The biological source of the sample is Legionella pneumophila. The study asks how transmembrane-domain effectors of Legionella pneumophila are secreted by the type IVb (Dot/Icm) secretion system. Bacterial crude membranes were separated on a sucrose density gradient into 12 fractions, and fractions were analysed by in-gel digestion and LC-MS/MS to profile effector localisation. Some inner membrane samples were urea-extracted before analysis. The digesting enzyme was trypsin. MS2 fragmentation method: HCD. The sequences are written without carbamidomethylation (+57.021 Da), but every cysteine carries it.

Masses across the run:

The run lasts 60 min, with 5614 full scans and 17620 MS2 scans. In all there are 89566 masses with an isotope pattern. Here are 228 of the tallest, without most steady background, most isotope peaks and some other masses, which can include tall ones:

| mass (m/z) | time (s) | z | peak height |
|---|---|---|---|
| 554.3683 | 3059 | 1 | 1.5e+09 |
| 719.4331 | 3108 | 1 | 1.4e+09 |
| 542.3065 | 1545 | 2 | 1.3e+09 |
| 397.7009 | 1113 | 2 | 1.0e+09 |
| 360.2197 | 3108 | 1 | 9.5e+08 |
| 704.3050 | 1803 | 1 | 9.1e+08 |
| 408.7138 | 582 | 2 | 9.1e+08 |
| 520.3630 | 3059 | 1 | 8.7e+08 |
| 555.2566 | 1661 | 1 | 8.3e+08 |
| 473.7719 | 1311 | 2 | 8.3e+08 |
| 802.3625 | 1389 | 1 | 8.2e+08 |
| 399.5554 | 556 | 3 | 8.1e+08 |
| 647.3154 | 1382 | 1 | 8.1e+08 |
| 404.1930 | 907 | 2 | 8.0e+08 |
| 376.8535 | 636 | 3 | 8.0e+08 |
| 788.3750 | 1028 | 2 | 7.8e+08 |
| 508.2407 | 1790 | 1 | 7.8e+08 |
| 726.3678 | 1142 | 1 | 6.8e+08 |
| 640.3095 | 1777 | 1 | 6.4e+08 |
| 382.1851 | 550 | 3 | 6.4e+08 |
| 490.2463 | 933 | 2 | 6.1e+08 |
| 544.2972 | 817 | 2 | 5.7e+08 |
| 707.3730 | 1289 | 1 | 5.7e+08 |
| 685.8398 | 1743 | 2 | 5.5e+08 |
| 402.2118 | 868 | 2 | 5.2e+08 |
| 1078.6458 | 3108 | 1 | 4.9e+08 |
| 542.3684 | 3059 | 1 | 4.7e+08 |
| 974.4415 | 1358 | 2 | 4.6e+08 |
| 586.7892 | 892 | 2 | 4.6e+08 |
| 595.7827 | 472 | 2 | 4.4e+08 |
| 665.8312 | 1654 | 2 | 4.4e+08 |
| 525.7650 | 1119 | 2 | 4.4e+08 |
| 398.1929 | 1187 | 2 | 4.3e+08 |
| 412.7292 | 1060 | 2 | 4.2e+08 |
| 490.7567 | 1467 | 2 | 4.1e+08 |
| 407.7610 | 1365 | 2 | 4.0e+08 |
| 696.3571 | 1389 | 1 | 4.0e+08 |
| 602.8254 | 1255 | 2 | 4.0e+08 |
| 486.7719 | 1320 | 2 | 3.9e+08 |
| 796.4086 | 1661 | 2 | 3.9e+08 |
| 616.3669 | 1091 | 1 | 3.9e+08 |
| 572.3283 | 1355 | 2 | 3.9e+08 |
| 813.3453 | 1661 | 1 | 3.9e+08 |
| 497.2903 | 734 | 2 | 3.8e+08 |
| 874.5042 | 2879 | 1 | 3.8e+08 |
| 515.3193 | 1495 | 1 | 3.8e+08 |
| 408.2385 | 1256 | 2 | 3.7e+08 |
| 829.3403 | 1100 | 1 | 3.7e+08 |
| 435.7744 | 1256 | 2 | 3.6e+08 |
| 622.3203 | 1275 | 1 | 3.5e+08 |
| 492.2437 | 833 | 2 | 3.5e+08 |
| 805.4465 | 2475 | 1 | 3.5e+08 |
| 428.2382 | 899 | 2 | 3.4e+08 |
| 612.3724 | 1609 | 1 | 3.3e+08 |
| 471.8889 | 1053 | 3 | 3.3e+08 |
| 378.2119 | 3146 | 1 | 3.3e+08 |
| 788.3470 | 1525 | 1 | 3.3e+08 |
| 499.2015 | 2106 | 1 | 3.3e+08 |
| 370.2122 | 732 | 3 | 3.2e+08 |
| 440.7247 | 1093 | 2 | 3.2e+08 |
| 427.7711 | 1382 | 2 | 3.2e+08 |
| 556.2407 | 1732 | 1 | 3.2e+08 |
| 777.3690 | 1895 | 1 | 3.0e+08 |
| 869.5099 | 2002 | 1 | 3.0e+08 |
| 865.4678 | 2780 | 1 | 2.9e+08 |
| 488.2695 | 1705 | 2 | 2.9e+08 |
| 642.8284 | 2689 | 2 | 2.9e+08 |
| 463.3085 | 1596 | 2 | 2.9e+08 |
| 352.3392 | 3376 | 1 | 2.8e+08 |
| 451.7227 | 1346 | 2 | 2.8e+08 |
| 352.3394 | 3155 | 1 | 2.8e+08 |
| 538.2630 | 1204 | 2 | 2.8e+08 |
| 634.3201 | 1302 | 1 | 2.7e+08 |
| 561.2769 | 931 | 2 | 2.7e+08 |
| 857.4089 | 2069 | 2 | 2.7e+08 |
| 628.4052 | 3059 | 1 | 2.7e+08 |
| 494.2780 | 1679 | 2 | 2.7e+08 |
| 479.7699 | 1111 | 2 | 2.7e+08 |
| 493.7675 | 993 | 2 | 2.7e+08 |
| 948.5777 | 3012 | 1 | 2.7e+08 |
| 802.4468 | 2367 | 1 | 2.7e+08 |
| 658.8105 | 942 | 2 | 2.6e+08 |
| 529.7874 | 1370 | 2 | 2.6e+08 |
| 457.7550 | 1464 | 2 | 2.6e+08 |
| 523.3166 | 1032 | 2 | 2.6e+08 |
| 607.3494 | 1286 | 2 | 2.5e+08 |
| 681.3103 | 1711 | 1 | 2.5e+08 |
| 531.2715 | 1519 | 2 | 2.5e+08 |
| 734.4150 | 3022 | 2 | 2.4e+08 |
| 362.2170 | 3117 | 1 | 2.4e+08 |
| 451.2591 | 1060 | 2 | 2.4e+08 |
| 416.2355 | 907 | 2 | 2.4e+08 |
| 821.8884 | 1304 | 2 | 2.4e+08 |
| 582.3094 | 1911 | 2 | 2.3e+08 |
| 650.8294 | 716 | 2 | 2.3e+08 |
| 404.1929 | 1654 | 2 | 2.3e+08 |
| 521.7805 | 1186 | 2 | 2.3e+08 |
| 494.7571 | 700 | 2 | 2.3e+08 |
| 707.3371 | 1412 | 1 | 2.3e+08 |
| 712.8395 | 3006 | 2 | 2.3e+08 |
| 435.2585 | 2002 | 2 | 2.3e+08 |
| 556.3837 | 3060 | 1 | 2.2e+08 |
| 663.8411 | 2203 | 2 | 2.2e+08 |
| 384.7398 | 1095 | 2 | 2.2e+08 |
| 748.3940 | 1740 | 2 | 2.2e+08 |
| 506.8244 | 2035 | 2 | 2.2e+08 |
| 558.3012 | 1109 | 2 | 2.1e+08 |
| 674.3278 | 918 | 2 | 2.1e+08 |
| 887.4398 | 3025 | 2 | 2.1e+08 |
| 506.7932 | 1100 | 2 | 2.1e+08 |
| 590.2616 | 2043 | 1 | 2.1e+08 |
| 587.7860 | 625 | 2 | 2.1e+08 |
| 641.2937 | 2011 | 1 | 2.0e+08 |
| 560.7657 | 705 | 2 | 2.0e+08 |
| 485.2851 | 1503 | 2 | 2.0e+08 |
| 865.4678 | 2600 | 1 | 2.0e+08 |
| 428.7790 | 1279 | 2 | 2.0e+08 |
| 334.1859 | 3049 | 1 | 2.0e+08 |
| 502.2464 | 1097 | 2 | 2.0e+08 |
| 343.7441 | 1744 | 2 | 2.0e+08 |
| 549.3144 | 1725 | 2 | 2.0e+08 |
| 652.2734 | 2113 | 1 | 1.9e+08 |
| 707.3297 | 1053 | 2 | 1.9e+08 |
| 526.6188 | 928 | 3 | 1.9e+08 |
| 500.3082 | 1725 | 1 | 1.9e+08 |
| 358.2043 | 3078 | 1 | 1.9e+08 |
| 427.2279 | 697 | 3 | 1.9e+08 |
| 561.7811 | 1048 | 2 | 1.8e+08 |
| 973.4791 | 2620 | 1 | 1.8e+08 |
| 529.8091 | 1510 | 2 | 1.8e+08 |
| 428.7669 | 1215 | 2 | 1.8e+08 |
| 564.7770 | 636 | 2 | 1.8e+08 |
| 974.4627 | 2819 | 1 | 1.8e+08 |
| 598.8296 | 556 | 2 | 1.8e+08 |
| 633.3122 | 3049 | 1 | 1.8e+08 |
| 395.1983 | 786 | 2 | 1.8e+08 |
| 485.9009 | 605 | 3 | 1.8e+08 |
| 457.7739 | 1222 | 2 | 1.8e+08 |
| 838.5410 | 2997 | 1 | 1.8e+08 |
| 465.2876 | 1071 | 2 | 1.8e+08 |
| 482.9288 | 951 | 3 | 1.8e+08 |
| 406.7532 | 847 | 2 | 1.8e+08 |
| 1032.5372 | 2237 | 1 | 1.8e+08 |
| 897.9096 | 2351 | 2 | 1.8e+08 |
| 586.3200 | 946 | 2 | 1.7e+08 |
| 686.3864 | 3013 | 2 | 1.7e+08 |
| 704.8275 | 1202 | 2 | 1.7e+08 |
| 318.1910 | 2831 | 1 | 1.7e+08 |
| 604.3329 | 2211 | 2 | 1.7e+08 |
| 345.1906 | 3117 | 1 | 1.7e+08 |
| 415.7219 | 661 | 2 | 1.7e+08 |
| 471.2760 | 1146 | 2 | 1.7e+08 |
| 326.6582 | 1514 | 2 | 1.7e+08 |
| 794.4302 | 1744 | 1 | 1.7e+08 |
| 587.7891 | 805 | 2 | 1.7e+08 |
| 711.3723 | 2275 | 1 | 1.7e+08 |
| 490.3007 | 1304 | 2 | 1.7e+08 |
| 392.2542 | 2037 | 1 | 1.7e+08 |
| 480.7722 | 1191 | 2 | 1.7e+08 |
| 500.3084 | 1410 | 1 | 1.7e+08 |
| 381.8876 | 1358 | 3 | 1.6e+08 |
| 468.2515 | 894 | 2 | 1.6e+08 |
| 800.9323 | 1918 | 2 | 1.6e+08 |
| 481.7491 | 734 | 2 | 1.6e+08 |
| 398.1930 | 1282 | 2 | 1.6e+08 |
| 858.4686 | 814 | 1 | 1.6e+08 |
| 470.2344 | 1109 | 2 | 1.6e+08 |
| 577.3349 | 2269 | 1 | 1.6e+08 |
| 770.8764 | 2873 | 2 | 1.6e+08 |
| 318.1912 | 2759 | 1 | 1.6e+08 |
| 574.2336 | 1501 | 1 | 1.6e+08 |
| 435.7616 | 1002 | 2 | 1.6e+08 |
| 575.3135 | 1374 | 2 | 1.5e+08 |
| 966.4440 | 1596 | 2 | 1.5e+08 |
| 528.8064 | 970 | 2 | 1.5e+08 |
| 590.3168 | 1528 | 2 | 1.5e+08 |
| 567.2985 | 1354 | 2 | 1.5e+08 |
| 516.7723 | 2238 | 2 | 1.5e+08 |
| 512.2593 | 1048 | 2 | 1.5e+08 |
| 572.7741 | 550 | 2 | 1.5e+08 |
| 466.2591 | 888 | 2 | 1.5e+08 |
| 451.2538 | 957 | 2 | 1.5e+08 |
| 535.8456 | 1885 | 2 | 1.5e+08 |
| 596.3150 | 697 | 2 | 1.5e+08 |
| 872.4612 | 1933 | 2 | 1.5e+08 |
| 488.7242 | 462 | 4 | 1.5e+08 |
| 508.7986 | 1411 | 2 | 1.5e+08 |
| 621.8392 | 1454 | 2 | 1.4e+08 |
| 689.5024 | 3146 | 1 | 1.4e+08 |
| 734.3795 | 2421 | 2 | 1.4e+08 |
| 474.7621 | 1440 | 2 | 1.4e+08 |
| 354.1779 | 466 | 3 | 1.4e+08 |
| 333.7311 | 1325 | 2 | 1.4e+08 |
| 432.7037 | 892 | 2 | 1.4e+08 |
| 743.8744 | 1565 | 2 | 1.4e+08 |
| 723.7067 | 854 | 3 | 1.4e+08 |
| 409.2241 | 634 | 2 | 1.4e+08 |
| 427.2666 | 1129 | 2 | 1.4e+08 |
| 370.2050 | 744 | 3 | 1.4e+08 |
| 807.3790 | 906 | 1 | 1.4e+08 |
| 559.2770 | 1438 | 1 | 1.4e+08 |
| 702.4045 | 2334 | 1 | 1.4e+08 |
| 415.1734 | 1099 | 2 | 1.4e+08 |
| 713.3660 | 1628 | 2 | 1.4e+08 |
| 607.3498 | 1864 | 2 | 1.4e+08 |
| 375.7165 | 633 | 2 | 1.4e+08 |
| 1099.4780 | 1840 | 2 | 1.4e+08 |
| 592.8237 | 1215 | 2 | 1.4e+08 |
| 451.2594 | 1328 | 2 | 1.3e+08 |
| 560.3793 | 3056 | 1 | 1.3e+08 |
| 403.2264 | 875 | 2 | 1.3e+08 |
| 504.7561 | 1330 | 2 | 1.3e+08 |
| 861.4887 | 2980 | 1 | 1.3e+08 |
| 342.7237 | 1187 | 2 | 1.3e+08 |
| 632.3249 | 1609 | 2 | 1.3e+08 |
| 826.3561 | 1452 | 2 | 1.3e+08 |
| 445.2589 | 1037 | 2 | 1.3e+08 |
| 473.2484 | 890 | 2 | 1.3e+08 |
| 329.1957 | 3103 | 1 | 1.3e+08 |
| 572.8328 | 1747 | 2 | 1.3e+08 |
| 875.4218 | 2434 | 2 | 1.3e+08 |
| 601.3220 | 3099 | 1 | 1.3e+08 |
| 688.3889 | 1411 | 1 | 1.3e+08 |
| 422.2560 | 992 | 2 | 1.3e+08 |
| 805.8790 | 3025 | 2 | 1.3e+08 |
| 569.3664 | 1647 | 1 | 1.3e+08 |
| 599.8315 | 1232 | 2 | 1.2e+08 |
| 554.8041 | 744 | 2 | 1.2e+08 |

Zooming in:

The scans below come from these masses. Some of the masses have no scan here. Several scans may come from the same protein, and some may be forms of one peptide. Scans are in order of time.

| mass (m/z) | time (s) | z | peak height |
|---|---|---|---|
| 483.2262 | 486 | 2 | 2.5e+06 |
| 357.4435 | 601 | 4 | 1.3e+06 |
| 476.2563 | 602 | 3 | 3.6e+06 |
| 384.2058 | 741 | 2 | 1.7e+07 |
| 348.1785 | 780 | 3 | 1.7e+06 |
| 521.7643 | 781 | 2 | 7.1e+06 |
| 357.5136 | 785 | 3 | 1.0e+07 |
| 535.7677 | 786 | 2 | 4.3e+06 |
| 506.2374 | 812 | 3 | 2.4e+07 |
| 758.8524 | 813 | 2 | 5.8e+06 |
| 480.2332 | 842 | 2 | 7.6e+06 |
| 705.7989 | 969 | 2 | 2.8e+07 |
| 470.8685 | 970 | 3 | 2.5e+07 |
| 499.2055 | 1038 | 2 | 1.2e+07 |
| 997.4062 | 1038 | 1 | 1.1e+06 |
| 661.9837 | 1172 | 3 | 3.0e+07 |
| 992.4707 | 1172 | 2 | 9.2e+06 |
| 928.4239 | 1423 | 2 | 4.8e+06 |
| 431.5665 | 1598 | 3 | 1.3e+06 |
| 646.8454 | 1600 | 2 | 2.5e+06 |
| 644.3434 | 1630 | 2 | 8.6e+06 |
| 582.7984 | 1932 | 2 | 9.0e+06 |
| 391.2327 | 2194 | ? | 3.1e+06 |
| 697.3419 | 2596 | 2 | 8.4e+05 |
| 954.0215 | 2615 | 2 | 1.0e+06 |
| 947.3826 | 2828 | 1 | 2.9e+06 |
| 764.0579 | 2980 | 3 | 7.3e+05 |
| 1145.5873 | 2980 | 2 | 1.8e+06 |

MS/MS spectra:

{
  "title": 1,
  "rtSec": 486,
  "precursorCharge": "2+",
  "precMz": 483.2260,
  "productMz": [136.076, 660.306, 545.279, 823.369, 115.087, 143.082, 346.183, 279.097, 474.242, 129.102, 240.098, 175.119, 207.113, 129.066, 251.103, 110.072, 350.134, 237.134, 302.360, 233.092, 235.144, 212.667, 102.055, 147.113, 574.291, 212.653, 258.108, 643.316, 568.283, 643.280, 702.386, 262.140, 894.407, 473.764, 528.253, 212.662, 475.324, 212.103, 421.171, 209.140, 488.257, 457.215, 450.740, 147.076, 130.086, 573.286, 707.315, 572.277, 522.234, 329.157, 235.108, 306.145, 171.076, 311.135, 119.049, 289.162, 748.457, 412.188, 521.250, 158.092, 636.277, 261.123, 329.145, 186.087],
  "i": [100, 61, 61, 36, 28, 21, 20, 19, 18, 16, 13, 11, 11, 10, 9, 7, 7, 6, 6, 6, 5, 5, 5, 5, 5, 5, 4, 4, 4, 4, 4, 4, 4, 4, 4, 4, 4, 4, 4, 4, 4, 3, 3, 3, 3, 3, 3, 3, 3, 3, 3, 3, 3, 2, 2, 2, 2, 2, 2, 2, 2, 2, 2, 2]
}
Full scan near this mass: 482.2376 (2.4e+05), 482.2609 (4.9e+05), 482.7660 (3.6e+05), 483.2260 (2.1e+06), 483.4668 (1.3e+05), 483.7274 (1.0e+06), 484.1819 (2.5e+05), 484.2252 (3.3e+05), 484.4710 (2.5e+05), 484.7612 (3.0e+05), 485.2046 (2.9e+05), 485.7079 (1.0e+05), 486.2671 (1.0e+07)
Assignment: AAYDAQGNR, 99%
Ion assignments:
115.087	a2
136.076	imm(Y)
143.082	b2
158.092	y1-NH3
175.119	y1
186.087	int(QG)
207.113	int(AY-CO)
235.108	int(AY)
251.103	int(YD-CO)
279.097	int(YD)
289.162	y2
306.145	b3
329.157	y3-NH3
346.183	y3
350.134	int(AYD)
412.188	y7++
421.171	b4
457.215	y4-NH3
474.242	y4
528.253	y5-NH3
545.279	y5
643.280	y6-NH3
660.306	y6
823.369	y7
894.407	y8

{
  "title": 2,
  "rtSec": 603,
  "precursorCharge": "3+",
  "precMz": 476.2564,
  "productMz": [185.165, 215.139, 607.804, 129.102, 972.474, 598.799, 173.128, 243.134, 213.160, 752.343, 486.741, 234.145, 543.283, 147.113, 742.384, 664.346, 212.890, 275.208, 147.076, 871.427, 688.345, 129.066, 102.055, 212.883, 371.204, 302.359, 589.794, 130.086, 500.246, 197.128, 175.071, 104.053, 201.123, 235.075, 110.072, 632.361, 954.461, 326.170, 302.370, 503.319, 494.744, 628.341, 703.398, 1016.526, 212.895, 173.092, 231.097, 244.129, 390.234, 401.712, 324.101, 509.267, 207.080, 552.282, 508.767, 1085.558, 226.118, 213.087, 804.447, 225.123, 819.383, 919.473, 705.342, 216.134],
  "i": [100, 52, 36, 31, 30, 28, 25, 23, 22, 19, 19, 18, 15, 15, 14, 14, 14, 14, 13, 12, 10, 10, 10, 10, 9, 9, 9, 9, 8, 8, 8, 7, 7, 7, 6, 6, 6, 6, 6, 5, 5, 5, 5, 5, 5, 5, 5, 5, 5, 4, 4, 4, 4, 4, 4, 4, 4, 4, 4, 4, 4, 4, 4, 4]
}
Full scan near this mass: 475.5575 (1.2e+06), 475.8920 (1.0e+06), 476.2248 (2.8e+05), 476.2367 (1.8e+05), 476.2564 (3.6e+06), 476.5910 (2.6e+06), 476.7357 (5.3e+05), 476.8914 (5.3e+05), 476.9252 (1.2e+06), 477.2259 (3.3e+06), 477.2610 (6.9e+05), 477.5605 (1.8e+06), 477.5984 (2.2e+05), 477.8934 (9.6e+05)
Assignment: VIEITENKEHSK, 99%
Ion assignments:
102.055	imm(E)
110.072	imm(H)
129.102	y1-H2O
130.086	y1-NH3
147.113	y1
185.165	a2
197.128	int(IT-H2O)
213.087	int(TE-H2O)
213.160	b2
215.139	int(IT)
216.134	y2-H2O
225.123	int(IE-H2O)
231.097	int(TE)
234.145	y2
243.134	int(IE)
371.204	y3
486.741	y8++
500.246	y4
543.283	y9++
598.799	y10-H2O++
607.804	y10++
628.341	y5
664.346	y11++
742.384	y6
871.427	y7
954.461	y8-H2O
972.474	y8
1085.558	y9

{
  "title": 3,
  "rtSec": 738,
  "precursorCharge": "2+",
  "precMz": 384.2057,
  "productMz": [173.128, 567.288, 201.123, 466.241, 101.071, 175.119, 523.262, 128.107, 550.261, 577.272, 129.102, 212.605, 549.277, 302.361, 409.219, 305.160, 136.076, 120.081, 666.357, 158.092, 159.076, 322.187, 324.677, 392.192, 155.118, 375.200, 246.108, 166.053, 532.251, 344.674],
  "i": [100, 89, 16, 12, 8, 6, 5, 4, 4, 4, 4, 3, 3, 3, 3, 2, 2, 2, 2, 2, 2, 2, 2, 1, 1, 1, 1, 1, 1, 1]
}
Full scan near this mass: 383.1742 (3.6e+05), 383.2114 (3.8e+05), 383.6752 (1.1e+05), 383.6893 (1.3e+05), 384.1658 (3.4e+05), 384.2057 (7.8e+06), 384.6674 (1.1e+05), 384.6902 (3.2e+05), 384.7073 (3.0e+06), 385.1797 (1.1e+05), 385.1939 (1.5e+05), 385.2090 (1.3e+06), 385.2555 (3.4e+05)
Assignment: TVTGSFR, 99%
Ion assignments:
120.081	imm(F)
158.092	y1-NH3
159.076	int(TG)
173.128	a2
175.119	y1
201.123	b2
246.108	int(TGS)
305.160	y2-NH3
322.187	y2
324.677	y6-H2O++
375.200	precursor-H2O++
392.192	y3-NH3
409.219	y3
466.241	y4
549.277	y5-H2O
550.261	y5-NH3
567.288	y5
666.357	y6

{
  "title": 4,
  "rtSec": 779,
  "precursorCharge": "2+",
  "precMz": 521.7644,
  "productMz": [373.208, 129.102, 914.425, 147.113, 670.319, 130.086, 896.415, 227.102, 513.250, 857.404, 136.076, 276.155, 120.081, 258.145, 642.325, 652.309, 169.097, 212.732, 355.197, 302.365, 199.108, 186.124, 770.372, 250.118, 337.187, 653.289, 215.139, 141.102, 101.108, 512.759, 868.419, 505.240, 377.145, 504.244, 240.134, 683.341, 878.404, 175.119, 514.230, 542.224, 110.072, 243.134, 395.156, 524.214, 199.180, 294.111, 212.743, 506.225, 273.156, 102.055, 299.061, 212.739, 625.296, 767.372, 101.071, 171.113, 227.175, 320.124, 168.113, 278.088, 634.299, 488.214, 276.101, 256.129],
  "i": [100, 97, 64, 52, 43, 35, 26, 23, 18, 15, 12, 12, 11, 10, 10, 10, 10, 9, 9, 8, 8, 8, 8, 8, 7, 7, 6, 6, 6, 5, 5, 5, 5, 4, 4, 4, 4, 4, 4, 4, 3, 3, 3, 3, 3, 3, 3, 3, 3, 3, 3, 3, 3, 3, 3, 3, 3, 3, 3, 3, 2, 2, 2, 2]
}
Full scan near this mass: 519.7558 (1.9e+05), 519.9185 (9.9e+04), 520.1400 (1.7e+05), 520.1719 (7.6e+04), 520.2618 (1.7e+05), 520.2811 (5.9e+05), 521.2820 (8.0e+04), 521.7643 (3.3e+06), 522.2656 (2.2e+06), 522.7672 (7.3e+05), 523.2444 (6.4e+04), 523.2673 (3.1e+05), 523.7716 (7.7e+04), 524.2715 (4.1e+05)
Assignment: KGSSYFPEK, 99%
Ion assignments:
101.108	a1
102.055	imm(E)
120.081	imm(F)
129.102	y1-H2O
130.086	y1-NH3
136.076	imm(Y)
147.113	y1
168.113	b2-H2O
169.097	b2-NH3
186.124	b2
199.108	int(PE-CO)
227.102	int(PE)
256.129	b3-NH3
258.145	y2-H2O
273.156	b3
276.155	y2
355.197	y3-H2O
373.208	y3
395.156	int(GSSY)
505.240	b5-H2O
506.225	b5-NH3
512.759	precursor-H2O++
513.250	precursor-NH3++
642.325	a6
652.309	b6-H2O
653.289	b6-NH3
670.319	b6
683.341	y5
767.372	b7
770.372	y6
857.404	y7
868.419	a8
878.404	b8-H2O
896.415	b8
914.425	y8

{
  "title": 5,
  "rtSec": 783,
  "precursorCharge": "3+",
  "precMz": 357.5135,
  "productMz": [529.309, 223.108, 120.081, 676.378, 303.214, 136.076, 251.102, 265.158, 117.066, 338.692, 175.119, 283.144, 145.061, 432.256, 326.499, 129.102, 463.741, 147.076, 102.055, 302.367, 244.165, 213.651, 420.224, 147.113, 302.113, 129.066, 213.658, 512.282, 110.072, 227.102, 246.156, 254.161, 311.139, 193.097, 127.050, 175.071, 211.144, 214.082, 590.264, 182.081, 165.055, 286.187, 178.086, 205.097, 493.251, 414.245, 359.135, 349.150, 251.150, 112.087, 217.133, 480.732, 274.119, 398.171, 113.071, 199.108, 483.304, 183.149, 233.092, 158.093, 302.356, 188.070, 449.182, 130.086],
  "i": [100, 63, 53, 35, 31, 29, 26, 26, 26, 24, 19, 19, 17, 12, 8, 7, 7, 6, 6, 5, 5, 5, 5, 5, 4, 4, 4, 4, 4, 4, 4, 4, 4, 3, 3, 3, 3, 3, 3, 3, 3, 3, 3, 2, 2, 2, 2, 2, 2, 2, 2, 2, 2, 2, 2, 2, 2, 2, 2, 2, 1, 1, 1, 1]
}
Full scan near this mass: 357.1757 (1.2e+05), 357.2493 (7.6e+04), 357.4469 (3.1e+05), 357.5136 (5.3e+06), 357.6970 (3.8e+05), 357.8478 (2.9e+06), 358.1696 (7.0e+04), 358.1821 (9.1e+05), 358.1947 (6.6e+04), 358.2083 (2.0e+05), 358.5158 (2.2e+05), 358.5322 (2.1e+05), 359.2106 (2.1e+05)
Assignment: GSSYFPEKR, 99%
Ion assignments:
102.055	imm(E)
112.087	imm(R-NH3)
117.066	a2
120.081	imm(F)
127.050	b2-H2O
136.076	imm(Y)
145.061	b2
147.076	int(SS-CO)
158.093	y1-NH3
175.071	int(SS)
175.119	y1
199.108	int(PE-CO)
214.082	b3-H2O
223.108	int(SY-CO)
227.102	int(PE)
233.092	int(SY-H2O)
251.102	int(SY)
265.158	y4++
283.144	int(YF-CO)
286.187	y2-NH3
303.214	y2
311.139	int(YF)
338.692	y5++
398.171	int(SYF)
414.245	y3-H2O
420.224	y6++
432.256	y3
463.741	y7++
512.282	y4-NH3
529.309	y4
676.378	y5

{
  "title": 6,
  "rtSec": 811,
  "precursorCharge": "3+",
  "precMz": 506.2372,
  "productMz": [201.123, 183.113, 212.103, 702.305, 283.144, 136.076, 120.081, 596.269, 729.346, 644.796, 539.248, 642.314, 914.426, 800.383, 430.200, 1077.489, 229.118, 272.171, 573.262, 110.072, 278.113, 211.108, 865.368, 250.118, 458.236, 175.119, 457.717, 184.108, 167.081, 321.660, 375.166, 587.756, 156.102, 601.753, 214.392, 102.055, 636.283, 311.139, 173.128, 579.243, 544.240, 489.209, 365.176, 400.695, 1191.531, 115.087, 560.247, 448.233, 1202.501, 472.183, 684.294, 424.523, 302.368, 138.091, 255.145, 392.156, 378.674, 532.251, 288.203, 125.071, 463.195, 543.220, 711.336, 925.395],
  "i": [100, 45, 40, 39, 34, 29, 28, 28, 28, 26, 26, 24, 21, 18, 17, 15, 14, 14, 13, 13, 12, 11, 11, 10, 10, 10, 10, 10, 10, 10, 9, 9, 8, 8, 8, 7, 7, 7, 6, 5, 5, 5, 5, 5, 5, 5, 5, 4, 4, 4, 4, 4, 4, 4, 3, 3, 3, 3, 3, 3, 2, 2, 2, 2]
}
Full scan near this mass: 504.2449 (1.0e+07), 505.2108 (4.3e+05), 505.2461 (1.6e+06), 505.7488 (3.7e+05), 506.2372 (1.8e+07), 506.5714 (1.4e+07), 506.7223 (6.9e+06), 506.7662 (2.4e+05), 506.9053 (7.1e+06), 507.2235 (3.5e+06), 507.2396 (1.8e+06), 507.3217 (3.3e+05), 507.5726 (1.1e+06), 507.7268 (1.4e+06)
Assignment: EVPNYNASHGCIR, 99%
Ion assignments:
102.055	a1
110.072	imm(H)
136.076	imm(Y)
175.119	y1
184.108	int(PN-CO)
201.123	a2
211.108	b2-H2O
212.103	int(PN)
229.118	b2
250.118	int(NY-CO)
278.113	int(NY)
288.203	y2
321.660	y5++
365.176	y6++
375.166	int(PNY)
392.156	int(NYN)
400.695	y7++
430.200	y11+++
448.233	y3
457.717	y8++
463.195	int(NYNA)
489.209	int(PNYN)
539.248	y9++
560.247	int(PNYNA)
587.756	y10-NH3++
596.269	y10++
636.283	y11-NH3++
642.314	y5
644.796	y11++
711.336	y6-H2O
729.346	y6
800.383	y7
914.426	y8
1077.489	y9
1191.531	y10

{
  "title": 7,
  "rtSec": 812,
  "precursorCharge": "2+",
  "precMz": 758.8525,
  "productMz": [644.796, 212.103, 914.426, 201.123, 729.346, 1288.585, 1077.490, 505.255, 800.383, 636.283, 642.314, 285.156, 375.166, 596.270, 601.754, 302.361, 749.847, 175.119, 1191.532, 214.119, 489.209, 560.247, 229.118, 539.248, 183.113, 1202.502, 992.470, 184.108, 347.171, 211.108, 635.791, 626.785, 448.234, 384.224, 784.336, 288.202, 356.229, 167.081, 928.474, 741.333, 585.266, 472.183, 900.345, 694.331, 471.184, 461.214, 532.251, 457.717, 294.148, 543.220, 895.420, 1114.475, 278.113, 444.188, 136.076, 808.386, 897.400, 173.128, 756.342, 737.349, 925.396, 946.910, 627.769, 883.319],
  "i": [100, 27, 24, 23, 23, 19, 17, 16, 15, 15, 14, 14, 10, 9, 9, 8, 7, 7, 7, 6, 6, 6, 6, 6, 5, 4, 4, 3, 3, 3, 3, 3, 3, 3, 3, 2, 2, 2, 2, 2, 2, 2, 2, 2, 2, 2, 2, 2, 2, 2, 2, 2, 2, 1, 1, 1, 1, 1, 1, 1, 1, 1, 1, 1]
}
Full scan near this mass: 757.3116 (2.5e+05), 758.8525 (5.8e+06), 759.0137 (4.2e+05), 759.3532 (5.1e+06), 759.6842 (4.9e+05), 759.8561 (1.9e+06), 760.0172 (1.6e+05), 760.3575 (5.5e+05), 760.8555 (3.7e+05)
The same neutral mass as scan 6, in a different charge state and at about the same time. The peaks in common include scan 6's y7, y8, y8++, y9, y9++, y10, y10++ and y11++.
Assignment: EVPNYNASHGCIR, 99%
Ion assignments:
136.076	imm(Y)
175.119	y1
184.108	int(PN-CO)
201.123	a2
211.108	b2-H2O
212.103	int(PN)
229.118	b2
278.113	int(NY)
288.202	y2
375.166	int(PNY)
448.234	y3
457.717	y8++
489.209	int(PNYN)
505.255	y4
539.248	y9++
560.247	int(PNYNA)
585.266	b5-H2O
596.270	y10++
635.791	y11-H2O++
636.283	y11-NH3++
642.314	y5
644.796	y11++
694.331	y12++
729.346	y6
749.847	precursor-H2O++
800.383	y7
897.400	y8-NH3
914.426	y8
1077.490	y9
1191.532	y10
1288.585	y11

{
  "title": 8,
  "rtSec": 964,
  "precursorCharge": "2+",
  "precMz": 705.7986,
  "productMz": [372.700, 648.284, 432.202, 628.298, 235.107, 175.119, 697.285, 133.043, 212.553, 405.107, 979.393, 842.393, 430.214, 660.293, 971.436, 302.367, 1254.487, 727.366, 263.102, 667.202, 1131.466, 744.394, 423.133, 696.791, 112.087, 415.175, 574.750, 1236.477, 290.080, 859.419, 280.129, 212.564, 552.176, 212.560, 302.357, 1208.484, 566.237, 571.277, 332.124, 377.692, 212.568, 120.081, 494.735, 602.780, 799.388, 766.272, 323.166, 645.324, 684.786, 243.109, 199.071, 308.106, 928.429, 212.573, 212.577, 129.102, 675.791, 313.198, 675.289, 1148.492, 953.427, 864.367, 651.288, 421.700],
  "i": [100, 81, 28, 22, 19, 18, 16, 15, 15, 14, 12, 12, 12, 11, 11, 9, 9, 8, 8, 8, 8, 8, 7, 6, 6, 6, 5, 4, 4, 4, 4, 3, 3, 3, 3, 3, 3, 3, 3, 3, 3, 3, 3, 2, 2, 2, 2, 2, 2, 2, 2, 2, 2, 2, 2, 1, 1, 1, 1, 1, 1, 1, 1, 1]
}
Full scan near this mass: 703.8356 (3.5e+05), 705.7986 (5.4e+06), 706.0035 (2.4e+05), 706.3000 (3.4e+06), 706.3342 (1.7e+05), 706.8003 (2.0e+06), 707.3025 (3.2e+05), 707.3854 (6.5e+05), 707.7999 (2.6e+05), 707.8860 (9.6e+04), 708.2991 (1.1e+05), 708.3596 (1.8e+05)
Assignment: DFCEDVGRPCR, 99%
Ion assignments:
112.087	imm(R-NH3)
120.081	imm(F)
133.043	imm(C(cam))
175.119	y1
235.107	a2
263.102	b2
290.080	int(CE)
308.106	int(FC)
313.198	int(VGR)
323.166	y5++
372.700	y6++
405.107	int(CED)
415.175	y3-NH3
421.700	y7-NH3++
423.133	b3
430.214	y7++
432.202	y3
494.735	y8++
552.176	b4
566.237	y9-NH3++
571.277	y4-NH3
574.750	y9++
628.298	y5-NH3
645.324	y5
648.284	y10++
667.202	b5
696.791	precursor-H2O++
697.285	precursor-NH3++
727.366	y6-NH3
744.394	y6
766.272	b6
842.393	y7-NH3
859.419	y7
971.436	y8-NH3
979.393	b8
1131.466	y9-NH3
1148.492	y9
1208.484	a10
1236.477	b10

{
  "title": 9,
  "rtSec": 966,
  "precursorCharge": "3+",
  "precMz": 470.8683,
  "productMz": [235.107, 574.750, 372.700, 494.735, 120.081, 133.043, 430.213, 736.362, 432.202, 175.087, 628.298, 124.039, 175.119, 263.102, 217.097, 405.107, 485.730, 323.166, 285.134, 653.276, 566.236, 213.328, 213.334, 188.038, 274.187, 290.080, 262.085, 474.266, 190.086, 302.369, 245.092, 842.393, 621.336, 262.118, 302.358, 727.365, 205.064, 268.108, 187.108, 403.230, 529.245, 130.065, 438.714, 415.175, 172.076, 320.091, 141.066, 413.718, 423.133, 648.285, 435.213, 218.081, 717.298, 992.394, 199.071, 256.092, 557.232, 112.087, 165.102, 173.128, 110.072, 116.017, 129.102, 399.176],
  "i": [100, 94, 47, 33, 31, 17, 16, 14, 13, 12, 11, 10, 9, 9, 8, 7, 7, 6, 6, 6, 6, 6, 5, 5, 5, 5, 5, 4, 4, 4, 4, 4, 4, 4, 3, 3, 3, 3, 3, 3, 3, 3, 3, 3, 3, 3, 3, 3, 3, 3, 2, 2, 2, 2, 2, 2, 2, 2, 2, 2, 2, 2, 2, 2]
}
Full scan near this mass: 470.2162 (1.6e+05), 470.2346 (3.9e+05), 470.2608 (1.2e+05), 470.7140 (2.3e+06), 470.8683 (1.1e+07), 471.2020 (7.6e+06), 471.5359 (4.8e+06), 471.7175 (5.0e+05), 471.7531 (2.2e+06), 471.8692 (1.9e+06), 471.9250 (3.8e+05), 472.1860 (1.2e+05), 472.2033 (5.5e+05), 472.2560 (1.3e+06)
The same neutral mass as scan 8, in a different charge state and at about the same time. The peaks in common include scan 8's y1, y3, y5++, y6++, y7++, y8++, y9++ and y10++.
Assignment: DFCEDVGRPCR, 99%
Ion assignments:
112.087	imm(R-NH3)
120.081	imm(F)
133.043	imm(C(cam))
175.119	y1
235.107	a2
245.092	b2-H2O
262.085	int(CE-CO)
263.102	b2
290.080	int(CE)
323.166	y5++
372.700	y6++
405.107	int(CED)
415.175	y3-NH3
423.133	b3
430.213	y7++
432.202	y3
485.730	y8-H2O++
494.735	y8++
566.236	y9-NH3++
574.750	y9++
628.298	y5-NH3
648.285	y10++
727.365	y6-NH3
842.393	y7-NH3

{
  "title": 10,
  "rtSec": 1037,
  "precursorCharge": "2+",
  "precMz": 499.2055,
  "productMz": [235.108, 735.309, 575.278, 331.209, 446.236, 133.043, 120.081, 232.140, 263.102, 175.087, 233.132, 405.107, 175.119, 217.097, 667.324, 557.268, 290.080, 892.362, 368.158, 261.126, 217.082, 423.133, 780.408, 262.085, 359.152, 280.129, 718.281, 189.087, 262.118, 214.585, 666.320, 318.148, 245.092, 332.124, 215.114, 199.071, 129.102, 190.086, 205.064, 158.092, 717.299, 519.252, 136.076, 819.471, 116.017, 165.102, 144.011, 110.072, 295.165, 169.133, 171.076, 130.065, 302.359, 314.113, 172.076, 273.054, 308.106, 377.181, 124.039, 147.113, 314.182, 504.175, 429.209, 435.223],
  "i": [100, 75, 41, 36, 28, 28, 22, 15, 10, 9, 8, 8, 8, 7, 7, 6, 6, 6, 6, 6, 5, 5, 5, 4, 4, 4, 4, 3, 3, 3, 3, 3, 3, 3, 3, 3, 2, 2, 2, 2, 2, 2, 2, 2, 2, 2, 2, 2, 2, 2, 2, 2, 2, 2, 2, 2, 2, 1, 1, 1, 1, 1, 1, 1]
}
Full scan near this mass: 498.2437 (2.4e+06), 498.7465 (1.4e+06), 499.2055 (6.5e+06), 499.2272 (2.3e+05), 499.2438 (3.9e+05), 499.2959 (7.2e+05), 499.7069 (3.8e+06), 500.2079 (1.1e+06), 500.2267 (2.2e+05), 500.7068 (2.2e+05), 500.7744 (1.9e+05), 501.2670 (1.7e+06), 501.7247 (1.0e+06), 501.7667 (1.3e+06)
Against scan 8, the neutral mass is about 413.19 Da lighter. Shared peaks include that scan's b2, b3 and y1. Moved by the same mass, divided by the ion's charge: that scan's y5 to 232.140 (y2 here), y6 to 331.209 (y3 here), y7 to 446.236 (y4 here), y9 to 735.309 (y6 here), y9++ to 368.158 (y6++ here).
Assignment: DFCEDVGR, 99%
Ion assignments:
120.081	imm(F)
133.043	imm(C(cam))
158.092	y1-NH3
175.119	y1
215.114	y2-NH3
232.140	y2
235.108	a2
245.092	b2-H2O
262.085	int(CE-CO)
263.102	b2
290.080	int(CE)
308.106	int(FC)
314.182	y3-NH3
331.209	y3
359.152	y6-H2O++
368.158	y6++
405.107	int(CED)
423.133	b3
429.209	y4-NH3
446.236	y4
504.175	int(CEDV)
557.268	y5-H2O
575.278	y5
717.299	y6-H2O
718.281	y6-NH3
735.309	y6

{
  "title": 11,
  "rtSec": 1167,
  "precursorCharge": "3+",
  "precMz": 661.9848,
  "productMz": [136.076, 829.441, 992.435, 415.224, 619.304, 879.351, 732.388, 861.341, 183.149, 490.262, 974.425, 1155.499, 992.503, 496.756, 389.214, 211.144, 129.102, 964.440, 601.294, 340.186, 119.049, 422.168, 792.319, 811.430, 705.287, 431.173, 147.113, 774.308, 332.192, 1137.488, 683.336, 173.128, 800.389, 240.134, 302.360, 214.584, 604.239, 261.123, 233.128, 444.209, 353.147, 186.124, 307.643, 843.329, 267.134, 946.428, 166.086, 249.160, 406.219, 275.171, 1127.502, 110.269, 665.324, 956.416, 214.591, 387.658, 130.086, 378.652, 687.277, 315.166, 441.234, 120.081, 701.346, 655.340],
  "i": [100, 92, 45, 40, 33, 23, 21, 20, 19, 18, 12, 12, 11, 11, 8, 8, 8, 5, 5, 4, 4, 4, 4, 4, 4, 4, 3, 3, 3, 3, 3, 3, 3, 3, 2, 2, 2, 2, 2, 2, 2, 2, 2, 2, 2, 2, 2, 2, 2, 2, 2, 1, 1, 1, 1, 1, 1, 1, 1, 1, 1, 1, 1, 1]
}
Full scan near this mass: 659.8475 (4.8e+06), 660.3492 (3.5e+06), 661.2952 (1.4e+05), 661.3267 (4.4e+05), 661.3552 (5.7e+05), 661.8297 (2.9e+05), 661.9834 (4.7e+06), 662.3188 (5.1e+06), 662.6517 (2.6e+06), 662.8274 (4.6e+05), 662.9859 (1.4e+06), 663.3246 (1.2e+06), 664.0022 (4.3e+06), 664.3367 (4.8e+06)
Assignment: KGEECTSSIYPIETGGGAK, 99%
Ion assignments:
129.102	y1-H2O
130.086	y1-NH3
136.076	imm(Y)
147.113	y1
183.149	int(PI-CO)
186.124	b2
211.144	int(PI)
233.128	int(YP-CO)
261.123	int(YP)
275.171	y3
315.166	b3
332.192	y4
340.186	int(PIE)
353.147	b6++
387.658	b7-H2O++
389.214	y5
406.219	y9-H2O++
415.224	y9++
431.173	b8-H2O++
441.234	int(PIET)
444.209	b4
490.262	y6
496.756	y10++
601.294	y7-H2O
604.239	b5
619.304	y7
687.277	b6-H2O
705.287	b6
732.388	y8
774.308	b7-H2O
792.319	b7
811.430	y9-H2O
829.441	y9
861.341	b8-H2O
879.351	b8
964.440	a9
974.425	b9-H2O
992.435	b9
992.503	y10
1127.502	a10
1137.488	b10-H2O
1155.499	b10

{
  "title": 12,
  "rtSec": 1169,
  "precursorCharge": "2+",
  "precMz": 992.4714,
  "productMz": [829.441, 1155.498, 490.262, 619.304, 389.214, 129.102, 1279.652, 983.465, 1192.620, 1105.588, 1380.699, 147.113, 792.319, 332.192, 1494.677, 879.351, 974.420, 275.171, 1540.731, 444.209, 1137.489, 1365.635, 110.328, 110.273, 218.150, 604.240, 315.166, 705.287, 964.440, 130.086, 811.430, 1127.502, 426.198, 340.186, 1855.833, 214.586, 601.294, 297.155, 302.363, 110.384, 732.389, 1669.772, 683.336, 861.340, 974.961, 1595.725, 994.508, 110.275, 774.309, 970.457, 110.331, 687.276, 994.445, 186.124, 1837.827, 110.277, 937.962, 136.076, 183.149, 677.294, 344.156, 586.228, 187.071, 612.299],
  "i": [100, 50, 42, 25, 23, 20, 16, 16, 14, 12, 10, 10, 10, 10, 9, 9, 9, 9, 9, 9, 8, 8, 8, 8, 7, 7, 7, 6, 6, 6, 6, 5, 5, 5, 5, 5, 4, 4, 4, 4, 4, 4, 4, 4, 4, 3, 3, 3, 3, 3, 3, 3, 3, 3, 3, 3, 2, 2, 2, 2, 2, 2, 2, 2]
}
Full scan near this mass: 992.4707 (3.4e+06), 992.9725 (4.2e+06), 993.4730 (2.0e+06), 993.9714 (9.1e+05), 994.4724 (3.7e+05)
Same neutral mass as scan 11, in a different charge state and at about the same time. The peaks in common include scan 11's y1, y3, y4, y5, y6, y7, y8 and y9.
Assignment: KGEECTSSIYPIETGGGAK, 99%
Ion assignments:
129.102	y1-H2O
130.086	y1-NH3
136.076	imm(Y)
147.113	y1
186.124	b2
187.071	int(GE)
218.150	y2
275.171	y3
297.155	b3-H2O
315.166	b3
332.192	y4
340.186	int(PIE)
389.214	y5
426.198	b4-H2O
444.209	b4
490.262	y6
586.228	b5-H2O
601.294	y7-H2O
604.240	b5
619.304	y7
677.294	a6
687.276	b6-H2O
705.287	b6
732.389	y8
774.309	b7-H2O
792.319	b7
811.430	y9-H2O
829.441	y9
861.340	b8-H2O
879.351	b8
974.420	b9-H2O
983.465	precursor-H2O++
1105.588	y11
1127.502	a10
1137.489	b10-H2O
1155.498	b10
1192.620	y12
1279.652	y13
1365.635	b12
1380.699	y14
1494.677	b13
1540.731	y15
1595.725	b14
1669.772	y16
1837.827	b18
1855.833	y18

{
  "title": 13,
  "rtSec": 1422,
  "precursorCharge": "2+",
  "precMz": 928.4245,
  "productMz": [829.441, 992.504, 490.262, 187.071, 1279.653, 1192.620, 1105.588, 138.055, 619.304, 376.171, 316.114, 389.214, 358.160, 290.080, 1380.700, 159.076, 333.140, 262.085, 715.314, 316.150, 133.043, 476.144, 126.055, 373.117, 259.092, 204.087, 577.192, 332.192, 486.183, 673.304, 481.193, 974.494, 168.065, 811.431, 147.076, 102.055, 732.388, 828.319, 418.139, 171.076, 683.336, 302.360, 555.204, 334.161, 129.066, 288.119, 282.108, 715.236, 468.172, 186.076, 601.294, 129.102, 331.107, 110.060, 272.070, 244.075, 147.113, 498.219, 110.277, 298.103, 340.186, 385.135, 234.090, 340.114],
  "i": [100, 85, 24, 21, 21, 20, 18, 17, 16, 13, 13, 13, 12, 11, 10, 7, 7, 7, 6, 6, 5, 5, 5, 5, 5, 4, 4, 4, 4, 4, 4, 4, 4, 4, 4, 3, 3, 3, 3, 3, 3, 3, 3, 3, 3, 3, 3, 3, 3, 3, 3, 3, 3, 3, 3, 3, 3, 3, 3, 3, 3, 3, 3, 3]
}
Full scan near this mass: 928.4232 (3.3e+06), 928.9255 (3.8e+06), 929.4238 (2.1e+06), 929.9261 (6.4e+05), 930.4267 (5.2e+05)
Against scan 12, this peptide measures about 128.09 Da lighter. Shared peaks include that scan's y6, y7, y8, y9, y11, y12, y13 and y14. Moved by the same mass: that scan's b3 to 187.071 (b2 here), b4 to 316.114 (b3 here), b5 to 476.144 (b4 here), b6 to 577.192 (b5 here).
Assignment: GEECTSSIYPIETGGGAK, 99%
Ion assignments:
102.055	imm(E)
129.066	int(GA)
129.102	y1-H2O
133.043	imm(C(cam))
147.113	y1
159.076	a2
187.071	b2
234.090	int(CT-CO)
244.075	int(CT-H2O)
259.092	int(EE)
262.085	int(CT)
272.070	int(EC-H2O)
288.119	a3
290.080	int(EC)
298.103	b3-H2O
316.114	b3
332.192	y4
340.186	int(PIE)
389.214	y5
476.144	b4
490.262	y6
577.192	b5
601.294	y7-H2O
619.304	y7
732.388	y8
811.431	y9-H2O
829.441	y9
974.494	y10-H2O
992.504	y10
1105.588	y11
1192.620	y12
1279.653	y13
1380.700	y14

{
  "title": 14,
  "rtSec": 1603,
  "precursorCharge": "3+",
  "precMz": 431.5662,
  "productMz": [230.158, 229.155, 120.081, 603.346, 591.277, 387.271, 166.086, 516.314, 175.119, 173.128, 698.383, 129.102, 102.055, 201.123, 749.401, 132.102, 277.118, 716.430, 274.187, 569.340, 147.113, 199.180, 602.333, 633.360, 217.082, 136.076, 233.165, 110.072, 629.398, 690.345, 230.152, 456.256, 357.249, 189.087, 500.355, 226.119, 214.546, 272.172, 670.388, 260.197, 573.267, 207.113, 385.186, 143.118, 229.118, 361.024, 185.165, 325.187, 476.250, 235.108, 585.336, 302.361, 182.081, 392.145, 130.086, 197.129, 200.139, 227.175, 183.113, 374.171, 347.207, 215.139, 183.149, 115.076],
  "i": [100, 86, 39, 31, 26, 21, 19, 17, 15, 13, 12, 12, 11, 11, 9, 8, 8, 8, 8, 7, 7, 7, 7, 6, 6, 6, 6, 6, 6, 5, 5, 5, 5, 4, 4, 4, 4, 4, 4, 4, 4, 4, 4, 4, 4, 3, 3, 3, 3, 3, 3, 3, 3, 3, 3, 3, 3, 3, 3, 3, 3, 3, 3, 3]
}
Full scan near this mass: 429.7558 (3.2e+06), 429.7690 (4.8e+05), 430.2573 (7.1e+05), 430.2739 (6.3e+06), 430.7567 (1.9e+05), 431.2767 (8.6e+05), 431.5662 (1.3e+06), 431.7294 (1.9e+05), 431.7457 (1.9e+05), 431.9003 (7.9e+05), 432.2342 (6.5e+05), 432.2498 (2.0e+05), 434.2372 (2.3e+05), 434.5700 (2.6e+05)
Assignment: KAFEDVSELVR, 99%
Ion assignments:
102.055	imm(E)
120.081	imm(F)
175.119	y1
183.113	b2-NH3
200.139	b2
274.187	y2
347.207	b3
387.271	y3
392.145	int(FED)
476.250	b4
516.314	y4
573.267	b5-H2O
585.336	y5-H2O
591.277	b5
603.346	y5
690.345	b6

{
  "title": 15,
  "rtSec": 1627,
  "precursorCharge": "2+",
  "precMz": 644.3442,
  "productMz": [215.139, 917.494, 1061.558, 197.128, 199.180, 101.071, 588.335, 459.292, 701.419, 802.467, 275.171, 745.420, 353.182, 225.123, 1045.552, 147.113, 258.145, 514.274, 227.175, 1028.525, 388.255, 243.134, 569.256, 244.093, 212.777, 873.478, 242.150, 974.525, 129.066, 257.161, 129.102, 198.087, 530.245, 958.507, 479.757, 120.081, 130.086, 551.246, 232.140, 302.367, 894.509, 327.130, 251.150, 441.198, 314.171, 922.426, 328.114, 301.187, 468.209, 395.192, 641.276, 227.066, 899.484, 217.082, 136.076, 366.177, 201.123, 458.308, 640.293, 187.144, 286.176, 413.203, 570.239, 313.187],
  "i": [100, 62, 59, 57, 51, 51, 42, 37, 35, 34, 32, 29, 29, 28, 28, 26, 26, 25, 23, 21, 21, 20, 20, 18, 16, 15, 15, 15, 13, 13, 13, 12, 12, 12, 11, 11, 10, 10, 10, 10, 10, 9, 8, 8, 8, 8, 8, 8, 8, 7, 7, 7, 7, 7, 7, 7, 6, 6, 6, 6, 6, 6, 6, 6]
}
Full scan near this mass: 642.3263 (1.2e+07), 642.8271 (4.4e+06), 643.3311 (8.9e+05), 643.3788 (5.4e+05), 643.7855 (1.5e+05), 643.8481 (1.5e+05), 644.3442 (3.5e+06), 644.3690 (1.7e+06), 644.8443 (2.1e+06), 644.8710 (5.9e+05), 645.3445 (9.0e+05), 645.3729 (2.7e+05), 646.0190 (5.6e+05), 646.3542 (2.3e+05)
Assignment: EIQDTLEAIQK, 99%
Ion assignments:
101.071	imm(Q)
129.102	y1-H2O
130.086	y1-NH3
147.113	y1
215.139	a2
217.082	int(DT)
225.123	b2-H2O
242.150	int(IQ)
243.134	b2
244.093	int(QD)
257.161	y2-H2O
258.145	y2-NH3
275.171	y2
313.187	int(AIQ)
314.171	int(LEA)
353.182	b3-H2O
388.255	y3
459.292	y4
468.209	b4-H2O
514.274	y9-H2O++
569.256	b5-H2O
570.239	b5-NH3
588.335	y5
701.419	y6
802.467	y7
899.484	y8-H2O
917.494	y8
1028.525	y9-NH3
1045.552	y9

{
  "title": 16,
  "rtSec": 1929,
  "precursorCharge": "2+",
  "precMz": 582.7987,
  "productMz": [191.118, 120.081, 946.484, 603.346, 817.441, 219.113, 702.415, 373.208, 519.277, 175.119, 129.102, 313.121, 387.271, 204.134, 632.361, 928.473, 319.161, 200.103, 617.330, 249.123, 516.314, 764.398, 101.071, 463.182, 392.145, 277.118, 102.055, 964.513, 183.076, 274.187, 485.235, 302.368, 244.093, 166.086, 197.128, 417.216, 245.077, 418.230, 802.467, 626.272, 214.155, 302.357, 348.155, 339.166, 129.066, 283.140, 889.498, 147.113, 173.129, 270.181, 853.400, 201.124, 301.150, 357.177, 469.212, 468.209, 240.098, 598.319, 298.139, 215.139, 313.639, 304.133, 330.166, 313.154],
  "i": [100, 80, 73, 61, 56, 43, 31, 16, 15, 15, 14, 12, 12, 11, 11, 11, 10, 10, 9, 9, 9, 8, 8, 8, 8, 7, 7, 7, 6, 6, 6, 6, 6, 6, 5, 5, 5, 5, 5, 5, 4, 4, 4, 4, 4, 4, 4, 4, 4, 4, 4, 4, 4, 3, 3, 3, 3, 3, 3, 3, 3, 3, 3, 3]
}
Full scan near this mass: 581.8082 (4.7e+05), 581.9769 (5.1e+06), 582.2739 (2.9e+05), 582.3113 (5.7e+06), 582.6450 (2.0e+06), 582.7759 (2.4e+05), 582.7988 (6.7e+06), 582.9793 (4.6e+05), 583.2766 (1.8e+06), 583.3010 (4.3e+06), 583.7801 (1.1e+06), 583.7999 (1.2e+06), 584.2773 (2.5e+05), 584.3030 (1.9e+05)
Compared with scan 14, the neutral mass is about 128.09 Da lighter. Recurring here: that scan's y1, y2, y3, y4 and y5. Moved by the same mass: that scan's b3 to 219.113 (b2 here), b4 to 348.155 (b3 here), b5 to 463.182 (b4 here).
Assignment: AFEDVSELVR, 99%
Ion assignments:
102.055	imm(E)
120.081	imm(F)
175.119	y1
191.118	a2
219.113	b2
245.077	int(ED)
249.123	int(FE-CO)
274.187	y2
277.118	int(FE)
330.166	int(SEL)
348.155	b3
387.271	y3
392.145	int(FED)
463.182	b4
516.314	y4
603.346	y5
702.415	y6
817.441	y7
928.473	y8-H2O
946.484	y8
Likely also present: QINELEQSGLITVDGK (3+), giving y1 147.113, y2 204.134, y3 319.161, y4 418.230, b4 485.235, y5 519.277, b5 598.319, y6 632.361, y8 802.467, y9 889.498

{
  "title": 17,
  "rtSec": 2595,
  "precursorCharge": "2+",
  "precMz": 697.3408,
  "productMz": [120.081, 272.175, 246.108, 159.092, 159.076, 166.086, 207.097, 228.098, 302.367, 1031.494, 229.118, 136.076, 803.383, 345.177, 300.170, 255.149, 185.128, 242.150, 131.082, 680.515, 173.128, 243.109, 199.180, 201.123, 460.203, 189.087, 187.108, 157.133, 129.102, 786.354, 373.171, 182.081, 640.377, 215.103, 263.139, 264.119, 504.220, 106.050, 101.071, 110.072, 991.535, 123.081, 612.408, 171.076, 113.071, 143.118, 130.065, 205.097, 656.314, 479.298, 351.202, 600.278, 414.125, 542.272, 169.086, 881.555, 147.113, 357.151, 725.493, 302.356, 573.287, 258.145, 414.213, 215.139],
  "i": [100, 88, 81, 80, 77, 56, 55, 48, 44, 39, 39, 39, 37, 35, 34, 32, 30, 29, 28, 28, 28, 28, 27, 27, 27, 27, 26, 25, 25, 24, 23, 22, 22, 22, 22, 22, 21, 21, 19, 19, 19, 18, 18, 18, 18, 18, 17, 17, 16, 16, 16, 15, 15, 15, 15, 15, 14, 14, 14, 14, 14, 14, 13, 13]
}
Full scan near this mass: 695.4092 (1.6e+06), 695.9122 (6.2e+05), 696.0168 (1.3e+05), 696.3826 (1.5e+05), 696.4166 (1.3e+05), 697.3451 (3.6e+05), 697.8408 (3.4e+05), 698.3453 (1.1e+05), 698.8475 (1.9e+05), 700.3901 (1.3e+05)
Assignment: WLNQNFIDVGTS, 99%
Ion assignments:
101.071	imm(Q)
106.050	y1
120.081	imm(F)
159.092	imm(W)
189.087	y2-H2O
207.097	y2
246.108	y3-H2O
258.145	int(VGT)
264.119	y3
272.175	a2
300.170	b2
345.177	y4-H2O
357.151	int(NQN)
373.171	int(DVGT)
414.213	b3
460.203	y5-H2O
504.220	int(NQNF)
542.272	b4
573.287	y6-H2O
656.314	b5
786.354	b6-NH3
803.383	b6
1031.494	b8

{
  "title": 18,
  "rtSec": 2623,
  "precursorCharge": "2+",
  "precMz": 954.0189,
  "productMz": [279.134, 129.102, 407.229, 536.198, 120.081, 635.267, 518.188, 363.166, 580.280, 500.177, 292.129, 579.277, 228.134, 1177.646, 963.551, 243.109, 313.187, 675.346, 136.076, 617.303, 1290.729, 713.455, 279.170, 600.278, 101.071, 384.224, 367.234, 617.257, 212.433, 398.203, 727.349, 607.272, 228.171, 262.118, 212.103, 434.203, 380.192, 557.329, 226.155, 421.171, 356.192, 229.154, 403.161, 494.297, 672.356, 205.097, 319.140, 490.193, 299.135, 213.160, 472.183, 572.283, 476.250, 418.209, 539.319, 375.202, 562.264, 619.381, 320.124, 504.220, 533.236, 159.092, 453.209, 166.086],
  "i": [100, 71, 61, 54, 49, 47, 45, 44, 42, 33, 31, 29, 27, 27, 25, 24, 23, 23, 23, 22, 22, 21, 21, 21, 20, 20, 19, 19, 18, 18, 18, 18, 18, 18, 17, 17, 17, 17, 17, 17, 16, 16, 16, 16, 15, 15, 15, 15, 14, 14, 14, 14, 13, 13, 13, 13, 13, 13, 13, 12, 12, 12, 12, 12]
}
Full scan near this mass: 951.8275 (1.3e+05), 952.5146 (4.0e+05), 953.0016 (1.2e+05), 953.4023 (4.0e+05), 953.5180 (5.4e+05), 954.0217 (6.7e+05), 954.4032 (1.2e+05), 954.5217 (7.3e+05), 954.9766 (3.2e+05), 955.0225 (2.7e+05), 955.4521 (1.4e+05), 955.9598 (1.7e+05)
Assignment: LNQNFIDVGTSVIVKPY, 99%
Ion assignments:
101.071	imm(Q)
120.081	imm(F)
136.076	imm(Y)
228.134	b2
279.134	y2
356.192	b3
375.202	int(NFI)
407.229	y3
453.209	b4-NH3
504.220	int(NQNF)
600.278	b5-NH3
617.303	b5
619.381	y5
963.551	y9
1177.646	y11
1290.729	y12

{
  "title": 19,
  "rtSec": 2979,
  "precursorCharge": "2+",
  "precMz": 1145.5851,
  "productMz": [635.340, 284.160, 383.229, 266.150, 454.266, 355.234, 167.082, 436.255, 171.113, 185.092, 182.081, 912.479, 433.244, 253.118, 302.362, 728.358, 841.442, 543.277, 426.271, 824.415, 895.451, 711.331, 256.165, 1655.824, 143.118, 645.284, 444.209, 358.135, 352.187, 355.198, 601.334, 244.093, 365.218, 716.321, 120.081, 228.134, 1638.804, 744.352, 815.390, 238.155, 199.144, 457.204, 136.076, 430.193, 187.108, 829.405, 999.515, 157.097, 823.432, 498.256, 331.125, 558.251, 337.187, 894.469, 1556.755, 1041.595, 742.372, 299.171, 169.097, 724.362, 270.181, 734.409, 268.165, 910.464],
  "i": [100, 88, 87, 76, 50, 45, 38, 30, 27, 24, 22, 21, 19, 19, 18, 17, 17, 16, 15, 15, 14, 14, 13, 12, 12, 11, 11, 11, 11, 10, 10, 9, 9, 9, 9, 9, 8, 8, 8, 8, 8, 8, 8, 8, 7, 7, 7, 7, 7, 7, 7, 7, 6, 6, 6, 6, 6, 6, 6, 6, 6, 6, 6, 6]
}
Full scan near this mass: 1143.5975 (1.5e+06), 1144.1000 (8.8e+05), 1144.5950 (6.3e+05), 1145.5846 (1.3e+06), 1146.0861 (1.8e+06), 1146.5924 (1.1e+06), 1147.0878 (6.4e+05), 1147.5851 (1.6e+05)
Assignment: VSENLGQLASSLNQDVPSVVAY, 99%
Ion assignments:
136.076	imm(Y)
169.097	b2-H2O
182.081	y1
187.108	b2
253.118	y2
266.150	int(VPS-H2O)
270.181	int(VVA)
284.160	int(VPS)
299.171	int(LGQ)
331.125	int(SEN)
352.187	y3
358.135	int(NQD)
383.229	int(VPSV)
430.193	b4
433.244	y4-H2O
444.209	int(SENL)
454.266	int(PSVVA)
457.204	int(NQDV)
543.277	b5
635.340	y6
711.331	b7-NH3
728.358	b7
734.409	y7
823.432	b8-H2O
824.415	b8-NH3
841.442	b8
894.469	b9-H2O
895.451	b9-NH3
912.479	b9
999.515	b10
1556.755	b15
1638.804	b16-NH3
1655.824	b16

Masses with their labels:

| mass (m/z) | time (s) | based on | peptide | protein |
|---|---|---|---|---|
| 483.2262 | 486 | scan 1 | AAYDAQGNR | L,D-transpeptidase (A0A133X7G3) |
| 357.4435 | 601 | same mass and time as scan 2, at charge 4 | VIEITENKEHSK | MCE family protein (A0A2S6FC29) |
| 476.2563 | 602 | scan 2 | VIEITENKEHSK | MCE family protein (A0A2S6FC29) |
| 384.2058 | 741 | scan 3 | TVTGSFR | L,D-transpeptidase (A0A133X7G3) |
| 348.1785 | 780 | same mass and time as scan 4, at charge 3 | KGSSYFPEK | L,D-transpeptidase (A0A133X7G3) |
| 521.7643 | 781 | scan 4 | KGSSYFPEK | L,D-transpeptidase (A0A133X7G3) |
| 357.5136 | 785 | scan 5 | GSSYFPEKR | L,D-transpeptidase (A0A133X7G3) |
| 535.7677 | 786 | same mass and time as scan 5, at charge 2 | GSSYFPEKR | L,D-transpeptidase (A0A133X7G3) |
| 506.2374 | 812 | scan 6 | EVPNYNASHGCIR | L,D-transpeptidase (A0A133X7G3) |
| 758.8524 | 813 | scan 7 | EVPNYNASHGCIR | L,D-transpeptidase (A0A133X7G3) |
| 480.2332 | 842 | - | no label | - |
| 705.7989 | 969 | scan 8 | DFCEDVGRPCR | L,D-transpeptidase (A0A133X7G3) |
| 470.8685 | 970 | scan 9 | DFCEDVGRPCR | L,D-transpeptidase (A0A133X7G3) |
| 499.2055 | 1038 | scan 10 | DFCEDVGR | L,D-transpeptidase (A0A133X7G3) |
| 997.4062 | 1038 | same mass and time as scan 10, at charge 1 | DFCEDVGR | L,D-transpeptidase (A0A133X7G3) |
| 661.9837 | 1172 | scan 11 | KGEECTSSIYPIETGGGAK | L,D-transpeptidase (A0A133X7G3) |
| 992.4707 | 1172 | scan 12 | KGEECTSSIYPIETGGGAK | L,D-transpeptidase (A0A133X7G3) |
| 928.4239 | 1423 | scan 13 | GEECTSSIYPIETGGGAK | L,D-transpeptidase (A0A133X7G3) |
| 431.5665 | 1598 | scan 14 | KAFEDVSELVR | MCE family protein (A0A2S6FC29) |
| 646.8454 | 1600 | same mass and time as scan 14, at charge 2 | KAFEDVSELVR | MCE family protein (A0A2S6FC29) |
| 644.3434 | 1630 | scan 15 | EIQDTLEAIQK | MCE family protein (A0A2S6FC29) |
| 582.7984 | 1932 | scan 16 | AFEDVSELVR | MCE family protein (A0A2S6FC29) |
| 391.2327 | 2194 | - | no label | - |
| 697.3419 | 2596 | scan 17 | WLNQNFIDVGTS | L,D-transpeptidase (A0A133X7G3) |
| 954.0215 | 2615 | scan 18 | LNQNFIDVGTSVIVKPY | L,D-transpeptidase (A0A133X7G3) |
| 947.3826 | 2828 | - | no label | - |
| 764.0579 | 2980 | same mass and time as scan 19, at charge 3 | VSENLGQLASSLNQDVPSVVAY | MCE family protein (A0A2S6FC29) |
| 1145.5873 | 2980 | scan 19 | VSENLGQLASSLNQDVPSVVAY | MCE family protein (A0A2S6FC29) |

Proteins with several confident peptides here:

- Scans 1, 3, 4, 5, 6, 7, 8, 9, 10, 11, 12, 13, 17 and 18: 11 peptides of L,D-transpeptidase (C3928_05260, A0A133X7G3). These scans cover residues 44-53, 71-79, 90-107, 112-130, 148-160 and 168-185 of its 185 residues.
- Scans 2, 14, 15, 16 and 19: 5 peptides of MCE family protein (JBJ86_07125, A0A2S6FC29). These scans cover residues 82-93, 182-192 and 195-227 of its 261 residues.